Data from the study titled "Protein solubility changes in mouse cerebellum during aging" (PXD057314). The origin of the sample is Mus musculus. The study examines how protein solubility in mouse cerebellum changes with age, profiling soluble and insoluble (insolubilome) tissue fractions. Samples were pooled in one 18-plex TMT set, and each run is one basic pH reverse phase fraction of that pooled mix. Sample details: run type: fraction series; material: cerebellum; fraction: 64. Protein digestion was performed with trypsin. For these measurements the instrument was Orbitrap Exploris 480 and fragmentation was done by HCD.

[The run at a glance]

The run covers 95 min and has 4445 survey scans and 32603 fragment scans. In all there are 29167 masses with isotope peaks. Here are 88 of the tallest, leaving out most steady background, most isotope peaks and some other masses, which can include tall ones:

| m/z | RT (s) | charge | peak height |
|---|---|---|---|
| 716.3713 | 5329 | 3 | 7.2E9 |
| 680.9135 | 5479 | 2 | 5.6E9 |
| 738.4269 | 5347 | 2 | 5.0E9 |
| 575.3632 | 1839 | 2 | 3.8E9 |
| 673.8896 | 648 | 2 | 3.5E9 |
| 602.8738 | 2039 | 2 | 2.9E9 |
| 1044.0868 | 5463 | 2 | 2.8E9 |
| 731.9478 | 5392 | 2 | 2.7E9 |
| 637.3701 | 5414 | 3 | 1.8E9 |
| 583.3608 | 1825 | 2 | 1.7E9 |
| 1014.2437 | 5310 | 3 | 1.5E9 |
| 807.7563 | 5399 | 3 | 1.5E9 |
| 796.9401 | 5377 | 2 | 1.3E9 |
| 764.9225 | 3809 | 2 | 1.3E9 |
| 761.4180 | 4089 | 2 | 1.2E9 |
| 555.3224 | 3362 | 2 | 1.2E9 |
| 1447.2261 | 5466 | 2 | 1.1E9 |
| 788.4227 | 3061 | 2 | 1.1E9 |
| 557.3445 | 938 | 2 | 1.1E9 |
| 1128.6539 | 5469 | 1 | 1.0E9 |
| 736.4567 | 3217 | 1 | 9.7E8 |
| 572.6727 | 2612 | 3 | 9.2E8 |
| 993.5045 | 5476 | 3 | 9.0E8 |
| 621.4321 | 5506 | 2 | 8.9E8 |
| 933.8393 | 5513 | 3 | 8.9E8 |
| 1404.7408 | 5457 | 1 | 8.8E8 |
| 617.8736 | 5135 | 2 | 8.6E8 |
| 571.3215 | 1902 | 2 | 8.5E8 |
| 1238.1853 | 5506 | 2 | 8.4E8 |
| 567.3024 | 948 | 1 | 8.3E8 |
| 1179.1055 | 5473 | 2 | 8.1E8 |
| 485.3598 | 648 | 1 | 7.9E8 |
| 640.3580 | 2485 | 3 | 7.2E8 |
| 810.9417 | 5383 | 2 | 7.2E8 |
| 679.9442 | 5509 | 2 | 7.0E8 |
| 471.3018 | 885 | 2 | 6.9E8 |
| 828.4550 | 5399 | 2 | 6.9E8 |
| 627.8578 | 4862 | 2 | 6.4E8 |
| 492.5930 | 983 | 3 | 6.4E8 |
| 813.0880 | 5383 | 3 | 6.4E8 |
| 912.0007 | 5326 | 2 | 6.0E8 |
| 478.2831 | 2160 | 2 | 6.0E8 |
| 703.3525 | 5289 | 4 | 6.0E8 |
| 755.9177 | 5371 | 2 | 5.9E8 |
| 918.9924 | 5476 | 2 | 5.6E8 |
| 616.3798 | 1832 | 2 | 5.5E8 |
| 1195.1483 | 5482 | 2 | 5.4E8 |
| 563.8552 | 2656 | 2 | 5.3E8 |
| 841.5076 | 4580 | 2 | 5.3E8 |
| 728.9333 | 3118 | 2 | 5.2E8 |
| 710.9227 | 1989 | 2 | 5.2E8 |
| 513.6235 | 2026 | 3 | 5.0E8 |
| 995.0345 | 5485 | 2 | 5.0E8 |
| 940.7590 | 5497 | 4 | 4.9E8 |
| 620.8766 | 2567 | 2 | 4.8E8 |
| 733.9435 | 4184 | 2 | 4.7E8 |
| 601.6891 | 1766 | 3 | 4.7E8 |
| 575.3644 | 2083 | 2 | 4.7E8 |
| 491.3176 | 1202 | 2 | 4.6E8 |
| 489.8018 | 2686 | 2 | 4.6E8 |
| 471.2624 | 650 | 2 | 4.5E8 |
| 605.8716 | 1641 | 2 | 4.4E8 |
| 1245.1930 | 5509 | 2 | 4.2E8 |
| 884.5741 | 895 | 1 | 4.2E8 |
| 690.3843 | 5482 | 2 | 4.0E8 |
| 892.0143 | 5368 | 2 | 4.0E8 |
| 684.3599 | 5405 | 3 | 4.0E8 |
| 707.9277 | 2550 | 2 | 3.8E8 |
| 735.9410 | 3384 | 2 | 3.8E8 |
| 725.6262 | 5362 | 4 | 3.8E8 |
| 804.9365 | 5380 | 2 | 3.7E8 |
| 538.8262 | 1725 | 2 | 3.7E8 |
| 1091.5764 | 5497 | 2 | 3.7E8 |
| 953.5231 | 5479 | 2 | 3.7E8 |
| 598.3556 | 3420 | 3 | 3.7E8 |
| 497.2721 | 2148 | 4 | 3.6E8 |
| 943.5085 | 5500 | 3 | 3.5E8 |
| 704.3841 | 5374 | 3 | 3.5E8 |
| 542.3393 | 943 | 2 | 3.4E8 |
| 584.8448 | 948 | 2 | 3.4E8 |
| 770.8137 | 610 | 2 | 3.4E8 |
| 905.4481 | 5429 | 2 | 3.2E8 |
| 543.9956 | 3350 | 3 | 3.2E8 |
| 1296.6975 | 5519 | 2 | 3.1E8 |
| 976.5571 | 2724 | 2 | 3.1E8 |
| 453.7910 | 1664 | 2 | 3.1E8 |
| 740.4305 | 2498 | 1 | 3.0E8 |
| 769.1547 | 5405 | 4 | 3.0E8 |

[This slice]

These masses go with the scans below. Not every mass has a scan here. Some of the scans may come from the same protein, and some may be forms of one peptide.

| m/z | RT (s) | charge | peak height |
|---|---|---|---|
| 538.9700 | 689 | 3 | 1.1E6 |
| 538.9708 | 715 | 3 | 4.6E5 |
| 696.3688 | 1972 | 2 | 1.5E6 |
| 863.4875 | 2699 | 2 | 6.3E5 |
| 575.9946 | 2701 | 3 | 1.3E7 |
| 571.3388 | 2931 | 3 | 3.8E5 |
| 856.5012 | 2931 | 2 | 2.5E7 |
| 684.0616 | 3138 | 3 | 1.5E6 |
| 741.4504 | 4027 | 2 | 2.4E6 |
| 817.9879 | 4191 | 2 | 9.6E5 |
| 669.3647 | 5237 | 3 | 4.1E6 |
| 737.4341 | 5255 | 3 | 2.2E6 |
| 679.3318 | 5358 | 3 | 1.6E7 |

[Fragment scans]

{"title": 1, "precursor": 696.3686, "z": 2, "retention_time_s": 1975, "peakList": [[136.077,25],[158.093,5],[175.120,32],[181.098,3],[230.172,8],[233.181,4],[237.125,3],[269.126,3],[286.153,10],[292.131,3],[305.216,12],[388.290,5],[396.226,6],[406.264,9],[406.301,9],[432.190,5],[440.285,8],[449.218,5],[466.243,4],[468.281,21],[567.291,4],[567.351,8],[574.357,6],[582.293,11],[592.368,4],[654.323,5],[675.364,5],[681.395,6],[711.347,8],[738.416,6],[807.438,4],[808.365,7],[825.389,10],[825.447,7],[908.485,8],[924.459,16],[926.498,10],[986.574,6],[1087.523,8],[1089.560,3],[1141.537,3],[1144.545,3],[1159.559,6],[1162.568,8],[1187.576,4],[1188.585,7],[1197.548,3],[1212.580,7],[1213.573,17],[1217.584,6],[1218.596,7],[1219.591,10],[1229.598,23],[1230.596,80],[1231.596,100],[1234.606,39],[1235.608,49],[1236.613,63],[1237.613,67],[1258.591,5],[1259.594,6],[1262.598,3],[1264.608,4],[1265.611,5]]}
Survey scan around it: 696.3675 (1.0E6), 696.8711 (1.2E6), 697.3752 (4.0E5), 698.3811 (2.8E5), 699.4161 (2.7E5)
Interpreted peaks: 136.077 = imm(Y) | 158.093 = y1-NH3 | 175.120 = y1 | 286.153 = y2-NH3 | 305.216 = whole tag | 440.285 = a1 | 449.218 = y3-NH3 | 466.243 = y3 | 468.281 = b1 | 567.291 = y4 | 567.351 = b2 | 654.323 = y5 | 681.395 = b3 | 711.347 = y6 | 738.416 = b4 | 807.438 = b5-H2O | 808.365 = y7-NH3 | 825.389 = y7 | 825.447 = b5 | 908.485 = b6-H2O | 924.459 = y8 | 926.498 = b6 | 1089.560 = b7
Ranking:
- [+304.2071]-YVNGSTYQR (prob. 99%)

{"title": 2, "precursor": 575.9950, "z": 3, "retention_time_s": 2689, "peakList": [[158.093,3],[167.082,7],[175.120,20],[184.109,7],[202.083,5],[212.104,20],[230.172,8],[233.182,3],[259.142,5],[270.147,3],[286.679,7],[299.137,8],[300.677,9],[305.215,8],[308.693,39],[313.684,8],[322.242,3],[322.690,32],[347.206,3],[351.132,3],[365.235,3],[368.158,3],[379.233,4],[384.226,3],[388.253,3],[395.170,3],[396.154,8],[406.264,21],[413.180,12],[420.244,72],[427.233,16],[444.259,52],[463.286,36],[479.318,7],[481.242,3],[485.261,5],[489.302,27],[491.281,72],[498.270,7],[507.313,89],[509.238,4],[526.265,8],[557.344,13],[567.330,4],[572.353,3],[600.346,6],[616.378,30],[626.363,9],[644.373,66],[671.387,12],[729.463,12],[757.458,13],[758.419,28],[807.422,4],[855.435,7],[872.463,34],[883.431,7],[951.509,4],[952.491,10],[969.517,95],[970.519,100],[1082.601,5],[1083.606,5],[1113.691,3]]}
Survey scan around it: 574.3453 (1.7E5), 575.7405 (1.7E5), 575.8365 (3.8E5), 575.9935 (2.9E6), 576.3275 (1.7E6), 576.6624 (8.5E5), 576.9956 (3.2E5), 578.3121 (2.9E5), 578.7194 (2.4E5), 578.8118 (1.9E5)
Interpreted peaks: 158.093 = y1-NH3 | 175.120 = y1 | 184.109 = int. PN-CO | 202.083 = int. NS | 212.104 = int. PN | 259.142 = y2-NH3 | 270.147 = int. PAT | 299.137 = int. PNS | 305.215 = whole tag | 313.684 = b3-H2O++ | 322.690 = b3++ | 347.206 = y3 | 379.233 = b4++ | 406.264 = b1 | 413.180 = int. PNSN | 427.233 = y4-NH3 | 444.259 = y4 | 479.318 = a2 | 485.261 = y9++ | 489.302 = b2-H2O | 507.313 = b2 | 526.265 = int. PNSNL | 557.344 = y5 | 616.378 = a3 | 626.363 = b3-H2O | 644.373 = b3 | 671.387 = y6 | 729.463 = a4 | 757.458 = b4 | 758.419 = y7 | 855.435 = y8-NH3 | 872.463 = y8 | 952.491 = y9-NH3 | 969.517 = y9 | 970.519 = y9 isotope | 1082.601 = y10 | 1083.606 = y10 isotope
Ranking:
- [+304.2071]-TTHLPNSNLPATR (prob. 99%)

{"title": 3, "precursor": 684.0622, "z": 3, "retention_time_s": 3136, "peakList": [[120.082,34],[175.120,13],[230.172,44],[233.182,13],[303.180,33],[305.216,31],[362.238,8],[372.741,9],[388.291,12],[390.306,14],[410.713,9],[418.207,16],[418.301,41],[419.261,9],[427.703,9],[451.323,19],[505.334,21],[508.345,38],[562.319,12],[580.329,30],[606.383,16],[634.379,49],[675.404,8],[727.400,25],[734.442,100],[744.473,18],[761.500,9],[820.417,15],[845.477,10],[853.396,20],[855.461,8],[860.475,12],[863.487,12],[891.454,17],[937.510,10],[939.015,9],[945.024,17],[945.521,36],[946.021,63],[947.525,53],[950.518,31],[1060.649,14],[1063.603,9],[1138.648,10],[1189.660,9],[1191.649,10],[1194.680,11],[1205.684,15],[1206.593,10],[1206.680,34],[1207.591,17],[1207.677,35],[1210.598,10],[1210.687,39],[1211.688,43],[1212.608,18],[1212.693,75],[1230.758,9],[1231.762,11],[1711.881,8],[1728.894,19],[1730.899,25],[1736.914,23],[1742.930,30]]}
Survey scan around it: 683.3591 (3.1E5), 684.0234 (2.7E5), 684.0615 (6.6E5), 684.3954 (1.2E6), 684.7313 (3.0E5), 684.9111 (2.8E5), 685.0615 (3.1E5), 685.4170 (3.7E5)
Interpreted peaks: 305.216 = whole tag | 362.238 = b1 | 372.741 = y4-NH3++ | 419.261 = b2 | 451.323 = y1 | 508.345 = y2 | 744.473 = y4-NH3 | 761.500 = y4 | 820.417 = b6 | 891.454 = b7 | 1060.649 = y7 | 1230.758 = y9 | 1231.762 = y9 isotope
Ranking:
- [+304.2071]-GGSQGEAVGELPRGK[+304.2071] (prob. 90%)
Further peaks fit a co-eluting peptide: [+304.2071]-STSFQTQLGPSGHDAGR, charge 3, m/z 684.02; its peaks: 175.120 = y1 | 303.180 = y3 | 418.207 = y4 | 580.329 = b3 | 727.400 = b4 | 853.396 = y9 | 855.461 = b5

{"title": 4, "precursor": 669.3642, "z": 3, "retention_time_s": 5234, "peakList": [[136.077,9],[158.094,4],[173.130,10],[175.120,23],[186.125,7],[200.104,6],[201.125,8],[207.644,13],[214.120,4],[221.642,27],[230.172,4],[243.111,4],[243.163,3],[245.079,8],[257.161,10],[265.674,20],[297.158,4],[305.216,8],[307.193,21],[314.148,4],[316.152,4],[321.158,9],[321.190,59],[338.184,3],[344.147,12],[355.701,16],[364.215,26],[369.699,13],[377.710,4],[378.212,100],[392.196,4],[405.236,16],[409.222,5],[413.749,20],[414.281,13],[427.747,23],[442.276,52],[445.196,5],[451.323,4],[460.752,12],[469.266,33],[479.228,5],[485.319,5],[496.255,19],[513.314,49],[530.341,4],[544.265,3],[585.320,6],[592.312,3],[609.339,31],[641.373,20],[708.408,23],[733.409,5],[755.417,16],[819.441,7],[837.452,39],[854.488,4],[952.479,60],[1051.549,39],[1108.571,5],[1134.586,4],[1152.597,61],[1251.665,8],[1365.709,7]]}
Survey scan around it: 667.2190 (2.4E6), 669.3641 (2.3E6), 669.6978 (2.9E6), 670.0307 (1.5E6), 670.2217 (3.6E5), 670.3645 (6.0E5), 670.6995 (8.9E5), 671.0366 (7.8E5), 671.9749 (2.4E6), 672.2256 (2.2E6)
Interpreted peaks: 136.077 = imm(Y) | 158.094 = y1-NH3 | 173.130 = int. VT-CO | 175.120 = y1 | 186.125 = int. NV-CO | 200.104 = int. AQ | 201.125 = int. VT | 214.120 = int. NV | 221.642 = b1++ | 243.111 = int. QN | 245.079 = int. DE | 257.161 = b2++ | 305.216 = whole tag | 314.148 = int. AQN | 316.152 = int. TVD | 321.158 = y2-NH3 | 321.190 = b3++ | 338.184 = y2 | 344.147 = int. VDE | 369.699 = b4-NH3++ | 378.212 = b4++ | 392.196 = y3-NH3 | 409.222 = y3 | 414.281 = a1 | 427.747 = b5++ | 442.276 = b1 | 445.196 = int. TVDE | 469.266 = b6-H2O++ | 479.228 = y4-NH3 | 485.319 = a2 | 496.255 = y4 | 513.314 = b2 | 585.320 = b8++ | 592.312 = y5-NH3 | 609.339 = y5 | 641.373 = b3 | 708.408 = y6 | 755.417 = b4 | 819.441 = y7-H2O | 837.452 = y7 | 854.488 = b5 | 952.479 = y8 | 1051.549 = y9 | 1134.586 = y10-H2O | 1152.597 = y10 | 1251.665 = y11 | 1365.709 = y12
Ranking:
- [+304.2071]-HAQNVTVDEVISAYR (prob. 99%)

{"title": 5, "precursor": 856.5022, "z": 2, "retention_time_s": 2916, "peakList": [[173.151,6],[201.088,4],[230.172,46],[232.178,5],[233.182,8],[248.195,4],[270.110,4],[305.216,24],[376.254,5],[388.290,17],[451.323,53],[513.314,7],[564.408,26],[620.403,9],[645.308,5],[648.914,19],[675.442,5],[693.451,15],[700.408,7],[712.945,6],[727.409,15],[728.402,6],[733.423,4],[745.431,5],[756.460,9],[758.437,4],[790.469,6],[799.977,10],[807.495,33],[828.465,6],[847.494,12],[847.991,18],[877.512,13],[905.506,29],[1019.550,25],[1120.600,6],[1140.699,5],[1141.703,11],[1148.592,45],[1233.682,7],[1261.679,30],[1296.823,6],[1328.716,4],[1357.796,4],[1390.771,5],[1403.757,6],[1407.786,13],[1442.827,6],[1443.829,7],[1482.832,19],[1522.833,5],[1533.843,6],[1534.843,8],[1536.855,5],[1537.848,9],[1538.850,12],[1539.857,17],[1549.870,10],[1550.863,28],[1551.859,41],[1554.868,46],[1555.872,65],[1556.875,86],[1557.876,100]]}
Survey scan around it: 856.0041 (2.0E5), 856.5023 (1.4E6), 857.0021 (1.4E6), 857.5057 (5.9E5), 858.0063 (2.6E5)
Interpreted peaks: 201.088 = b2 | 270.110 = b3-H2O | 305.216 = whole tag | 451.323 = y1 | 564.408 = y2 | 620.403 = y5++ | 648.914 = y6++ | 675.442 = y3-H2O | 693.451 = y3 | 712.945 = y7++ | 733.423 = int. GK[+304.2071]NE | 756.460 = y8++ | 790.469 = y4-NH3 | 799.977 = y9++ | 807.495 = y4 | 847.494 = parent-H2O++ | 847.991 = parent-NH3++ | 877.512 = a6 | 905.506 = b6 | 1019.550 = b7 | 1120.600 = a8 | 1148.592 = b8 | 1233.682 = a9 | 1261.679 = b9 | 1296.823 = y6
Ranking:
- [+42.0106]-ASSQGK[+304.2071]NELK[+304.2071] (prob. 99%)

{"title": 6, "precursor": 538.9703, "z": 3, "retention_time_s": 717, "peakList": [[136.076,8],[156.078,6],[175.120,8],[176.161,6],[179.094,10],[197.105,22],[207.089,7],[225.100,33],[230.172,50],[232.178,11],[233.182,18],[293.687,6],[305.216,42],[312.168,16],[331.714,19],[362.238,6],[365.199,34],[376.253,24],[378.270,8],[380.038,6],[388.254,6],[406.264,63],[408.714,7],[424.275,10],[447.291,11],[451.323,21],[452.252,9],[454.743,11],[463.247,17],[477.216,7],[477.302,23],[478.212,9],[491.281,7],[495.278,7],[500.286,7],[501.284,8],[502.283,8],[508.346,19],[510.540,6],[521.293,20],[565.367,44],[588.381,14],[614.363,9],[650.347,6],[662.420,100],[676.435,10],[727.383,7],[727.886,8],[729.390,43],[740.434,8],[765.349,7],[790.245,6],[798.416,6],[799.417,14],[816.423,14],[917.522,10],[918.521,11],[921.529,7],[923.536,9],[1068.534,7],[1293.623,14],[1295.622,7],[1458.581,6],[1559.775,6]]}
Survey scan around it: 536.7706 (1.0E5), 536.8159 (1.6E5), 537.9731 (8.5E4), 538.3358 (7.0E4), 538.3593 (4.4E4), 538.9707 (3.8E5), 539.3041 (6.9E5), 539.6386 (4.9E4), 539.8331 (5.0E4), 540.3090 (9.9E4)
Interpreted peaks: 305.216 = whole tag | 331.714 = y4++ | 365.199 = b4++ | 376.253 = b1 | 408.714 = b5++ | 451.323 = y1 | 477.302 = b2 | 508.346 = y2 | 565.367 = y3 | 614.363 = b3 | 662.420 = y4 | 729.390 = b4 | 798.416 = b5-H2O | 816.423 = b5
Ranking:
- [+304.2071]-ATHDSHPGGK[+304.2071] (prob. 99%)

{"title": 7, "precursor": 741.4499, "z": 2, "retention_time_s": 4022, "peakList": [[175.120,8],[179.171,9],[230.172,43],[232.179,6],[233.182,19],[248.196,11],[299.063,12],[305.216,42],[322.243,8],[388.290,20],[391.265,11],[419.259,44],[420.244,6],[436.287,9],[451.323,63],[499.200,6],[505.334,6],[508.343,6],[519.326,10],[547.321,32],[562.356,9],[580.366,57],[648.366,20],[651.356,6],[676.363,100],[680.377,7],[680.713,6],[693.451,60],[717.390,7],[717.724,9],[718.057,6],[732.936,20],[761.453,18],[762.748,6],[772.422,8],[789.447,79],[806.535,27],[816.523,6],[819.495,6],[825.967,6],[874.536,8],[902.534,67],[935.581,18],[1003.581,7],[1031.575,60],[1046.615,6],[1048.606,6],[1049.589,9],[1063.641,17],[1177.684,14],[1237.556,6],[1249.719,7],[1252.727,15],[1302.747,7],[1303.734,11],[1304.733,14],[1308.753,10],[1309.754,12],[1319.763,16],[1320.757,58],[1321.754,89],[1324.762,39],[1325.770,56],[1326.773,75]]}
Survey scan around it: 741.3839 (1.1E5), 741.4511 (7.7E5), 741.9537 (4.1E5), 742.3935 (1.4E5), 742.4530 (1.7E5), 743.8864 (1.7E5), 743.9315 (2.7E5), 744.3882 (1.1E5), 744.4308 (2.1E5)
Interpreted peaks: 305.216 = whole tag | 391.265 = a1 | 419.259 = b1 | 451.323 = y1 | 519.326 = a2 | 547.321 = b2 | 562.356 = y2-H2O | 580.366 = y2 | 648.366 = a3 | 676.363 = b3 | 693.451 = y3 | 732.936 = parent-NH3++ | 761.453 = a4 | 772.422 = b4-NH3 | 789.447 = b4 | 806.535 = y4 | 874.536 = a5 | 902.534 = b5 | 935.581 = y5 | 1003.581 = a6 | 1031.575 = b6 | 1046.615 = y6-NH3 | 1063.641 = y6
Ranking:
- [+304.2071]-NQELLEK[+304.2071] (prob. 99%)

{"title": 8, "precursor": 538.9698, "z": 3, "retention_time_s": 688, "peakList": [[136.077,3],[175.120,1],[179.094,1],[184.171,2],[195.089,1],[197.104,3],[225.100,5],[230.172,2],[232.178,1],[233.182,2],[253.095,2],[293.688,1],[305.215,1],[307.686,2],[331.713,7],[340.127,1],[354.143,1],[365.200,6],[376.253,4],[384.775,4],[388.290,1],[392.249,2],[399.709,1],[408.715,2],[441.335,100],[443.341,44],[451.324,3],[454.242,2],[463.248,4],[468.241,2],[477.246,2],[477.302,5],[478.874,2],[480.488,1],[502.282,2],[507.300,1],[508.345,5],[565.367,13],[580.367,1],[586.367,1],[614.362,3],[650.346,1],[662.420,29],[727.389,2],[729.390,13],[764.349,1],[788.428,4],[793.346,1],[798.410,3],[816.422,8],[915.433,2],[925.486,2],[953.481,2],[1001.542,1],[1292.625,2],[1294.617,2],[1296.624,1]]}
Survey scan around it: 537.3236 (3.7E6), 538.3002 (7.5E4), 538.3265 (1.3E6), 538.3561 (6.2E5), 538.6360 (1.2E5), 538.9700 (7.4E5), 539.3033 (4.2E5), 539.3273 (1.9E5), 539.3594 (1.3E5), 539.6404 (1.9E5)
The same precursor as scan 6 and at about the same time. Recurring here: that scan's b4++, b5, b5++, y1, y2, y3, y4 and y4++.
Interpreted peaks: 305.215 = whole tag | 307.686 = b3++ | 331.713 = y4++ | 340.127 = int. HDS | 354.143 = int. THD | 365.200 = b4++ | 376.253 = b1 | 399.709 = b5-H2O++ | 408.715 = b5++ | 451.324 = y1 | 468.241 = b6-H2O++ | 477.246 = b6++ | 477.302 = b2 | 508.345 = y2 | 565.367 = y3 | 586.367 = a3 | 614.362 = b3 | 662.420 = y4 | 729.390 = b4 | 788.428 = a5 | 798.410 = b5-H2O | 816.422 = b5 | 925.486 = a6 | 953.481 = b6 | 1001.542 = y7
Ranking:
- [+304.2071]-ATHDSHPGGK[+304.2071] (prob. 99%)

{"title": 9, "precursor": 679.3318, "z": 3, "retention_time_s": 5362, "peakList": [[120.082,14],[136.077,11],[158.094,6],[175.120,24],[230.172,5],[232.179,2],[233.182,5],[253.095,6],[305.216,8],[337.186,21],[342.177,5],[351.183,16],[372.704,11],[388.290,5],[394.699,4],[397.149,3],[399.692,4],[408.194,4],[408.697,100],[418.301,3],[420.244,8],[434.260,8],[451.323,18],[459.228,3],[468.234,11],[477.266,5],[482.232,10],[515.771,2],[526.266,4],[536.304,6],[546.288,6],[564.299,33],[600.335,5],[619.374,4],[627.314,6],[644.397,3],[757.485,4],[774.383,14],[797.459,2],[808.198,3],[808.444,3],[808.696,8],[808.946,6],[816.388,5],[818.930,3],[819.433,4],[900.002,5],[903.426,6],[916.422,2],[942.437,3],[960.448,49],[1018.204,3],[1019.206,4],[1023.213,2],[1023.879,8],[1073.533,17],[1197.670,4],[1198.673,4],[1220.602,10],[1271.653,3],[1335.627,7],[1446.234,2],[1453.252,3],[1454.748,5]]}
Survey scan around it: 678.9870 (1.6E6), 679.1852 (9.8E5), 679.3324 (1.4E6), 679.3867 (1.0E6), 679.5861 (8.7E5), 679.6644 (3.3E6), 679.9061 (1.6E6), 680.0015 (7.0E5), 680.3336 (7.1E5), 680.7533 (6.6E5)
Interpreted peaks: 120.082 = imm(F) | 136.077 = imm(Y) | 158.094 = y1-NH3 | 175.120 = y1 | 253.095 = int. HD | 305.216 = whole tag | 342.177 = b4-H2O++ | 351.183 = b4++ | 397.149 = int. GSHD | 399.692 = b5-H2O++ | 408.194 = y3-NH3 | 408.697 = b5++ | 420.244 = b1 | 477.266 = b2 | 482.232 = b6++ | 526.266 = y4 | 536.304 = a3 | 546.288 = b3-H2O | 564.299 = b3 | 627.314 = y5 | 774.383 = y6 | 816.388 = b5 | 903.426 = y7 | 942.437 = y8-H2O | 960.448 = y8 | 1073.533 = y9 | 1220.602 = y10 | 1335.627 = y11
Ranking:
- [+304.2071]-DGSHDFIGEFTTSYR (prob. 99%)

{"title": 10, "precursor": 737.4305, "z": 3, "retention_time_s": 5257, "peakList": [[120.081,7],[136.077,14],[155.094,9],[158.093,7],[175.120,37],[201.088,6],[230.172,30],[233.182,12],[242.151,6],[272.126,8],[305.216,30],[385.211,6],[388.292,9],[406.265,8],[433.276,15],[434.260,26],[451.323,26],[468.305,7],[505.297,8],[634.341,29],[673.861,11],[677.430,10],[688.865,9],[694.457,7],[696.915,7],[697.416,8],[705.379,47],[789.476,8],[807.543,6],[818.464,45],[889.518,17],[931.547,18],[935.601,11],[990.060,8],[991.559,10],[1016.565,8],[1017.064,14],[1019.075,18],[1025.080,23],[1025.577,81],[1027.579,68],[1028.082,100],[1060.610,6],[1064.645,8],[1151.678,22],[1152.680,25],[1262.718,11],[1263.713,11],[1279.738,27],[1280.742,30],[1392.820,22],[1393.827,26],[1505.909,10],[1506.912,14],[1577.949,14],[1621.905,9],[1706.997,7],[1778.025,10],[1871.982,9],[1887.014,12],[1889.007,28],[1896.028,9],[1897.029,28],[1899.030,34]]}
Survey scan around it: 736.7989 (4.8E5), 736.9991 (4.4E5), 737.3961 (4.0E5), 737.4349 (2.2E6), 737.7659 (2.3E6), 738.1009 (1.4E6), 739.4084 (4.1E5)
Interpreted peaks: 158.093 = y1-NH3 | 175.120 = y1 | 272.126 = int. AEA | 305.216 = whole tag | 385.211 = int. AEAL | 406.265 = a1 | 434.260 = b1 | 468.305 = y5++ | 505.297 = b2 | 634.341 = b3 | 677.430 = y3-NH3 | 694.457 = y3 | 696.915 = y9++ | 697.416 = y9++ isotope | 705.379 = b4 | 807.543 = y4 | 818.464 = b5 | 931.547 = b6 | 935.601 = y5 | 1064.645 = y6 | 1151.678 = y7 | 1152.680 = y7 isotope | 1262.718 = y8-NH3 | 1263.713 = y8-NH3 isotope | 1279.738 = y8 | 1280.742 = y8 isotope | 1392.820 = y9 | 1393.827 = y9 isotope | 1505.909 = y10 | 1506.912 = y10 isotope
Ranking:
- [+304.2071]-EAEALIQSEQLSK[+304.2071]R (prob. 99%)

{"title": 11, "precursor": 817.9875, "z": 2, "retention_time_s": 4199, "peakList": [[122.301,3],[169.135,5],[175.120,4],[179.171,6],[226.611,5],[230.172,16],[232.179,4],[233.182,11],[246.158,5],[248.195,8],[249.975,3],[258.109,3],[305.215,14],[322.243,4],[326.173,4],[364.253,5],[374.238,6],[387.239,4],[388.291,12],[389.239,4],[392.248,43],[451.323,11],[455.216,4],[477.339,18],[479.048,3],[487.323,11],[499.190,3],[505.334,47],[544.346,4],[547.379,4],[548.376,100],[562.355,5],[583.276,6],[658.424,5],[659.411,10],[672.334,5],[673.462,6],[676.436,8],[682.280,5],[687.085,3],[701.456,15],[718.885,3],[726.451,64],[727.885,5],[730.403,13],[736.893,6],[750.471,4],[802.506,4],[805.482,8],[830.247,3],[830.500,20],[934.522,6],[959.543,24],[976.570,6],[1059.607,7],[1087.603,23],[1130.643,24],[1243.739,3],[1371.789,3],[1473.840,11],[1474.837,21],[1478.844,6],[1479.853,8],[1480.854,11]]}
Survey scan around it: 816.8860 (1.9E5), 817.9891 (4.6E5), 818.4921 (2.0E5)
Interpreted peaks: 258.109 = int. EQ | 305.215 = whole tag | 326.173 = int. PVE | 364.253 = a1 | 392.248 = b1 | 451.323 = y1 | 455.216 = int. PVEE | 477.339 = a2 | 487.323 = b2-H2O | 505.334 = b2 | 548.376 = y2 | 583.276 = int. PVEEQ | 658.424 = y3-H2O | 659.411 = y3-NH3 | 673.462 = a4 | 676.436 = y3 | 701.456 = b4 | 802.506 = a5 | 805.482 = y4 | 830.500 = b5 | 934.522 = y5 | 959.543 = b6 | 1059.607 = a7 | 1087.603 = b7 | 1130.643 = y7 | 1243.739 = y8
Ranking:
- [+304.2071]-SLPVEEQPK[+304.2071] (prob. 99%)

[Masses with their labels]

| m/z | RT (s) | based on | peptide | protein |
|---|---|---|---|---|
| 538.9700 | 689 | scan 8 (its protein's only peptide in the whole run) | [+304.2071]-ATHDSHPGGK[+304.2071] | Cntnap1 (rests on one peptide) |
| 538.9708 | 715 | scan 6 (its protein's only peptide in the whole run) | [+304.2071]-ATHDSHPGGK[+304.2071] | Cntnap1 (rests on one peptide) |
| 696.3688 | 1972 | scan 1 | [+304.2071]-YVNGSTYQR | Prpf8 |
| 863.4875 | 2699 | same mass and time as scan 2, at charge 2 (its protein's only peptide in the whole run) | [+304.2071]-TTHLPNSNLPATR | Kcnd3 (rests on one peptide) |
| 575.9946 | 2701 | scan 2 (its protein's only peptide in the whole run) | [+304.2071]-TTHLPNSNLPATR | Kcnd3 (rests on one peptide) |
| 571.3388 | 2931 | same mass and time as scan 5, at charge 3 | [+42.0106]-ASSQGK[+304.2071]NELK[+304.2071] | Plcxd3 |
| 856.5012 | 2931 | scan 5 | [+42.0106]-ASSQGK[+304.2071]NELK[+304.2071] | Plcxd3 |
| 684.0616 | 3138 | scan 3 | [+304.2071]-GGSQGEAVGELPRGK[+304.2071] | Cnp |
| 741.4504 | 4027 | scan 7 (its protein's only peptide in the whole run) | [+304.2071]-NQELLEK[+304.2071] | Ankrd24 (rests on one peptide) |
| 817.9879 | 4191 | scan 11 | [+304.2071]-SLPVEEQPK[+304.2071] | Prpf8 |
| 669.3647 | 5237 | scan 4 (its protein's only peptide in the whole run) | [+304.2071]-HAQNVTVDEVISAYR | Ppp1r37 (rests on one peptide) |
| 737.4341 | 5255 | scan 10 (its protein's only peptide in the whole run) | [+304.2071]-EAEALIQSEQLSK[+304.2071]R | Ifit1 (rests on one peptide) |
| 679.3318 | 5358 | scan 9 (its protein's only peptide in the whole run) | [+304.2071]-DGSHDFIGEFTTSYR | Cpne5 (or a close relative) (rests on one peptide) |

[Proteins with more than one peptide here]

- Scans 1 and 11: 2 peptides of Pre-mRNA-processing-splicing factor 8 (Prpf8, Q99PV0). These scans cover residues 219-227 and 1851-1859 of its 2335 residues.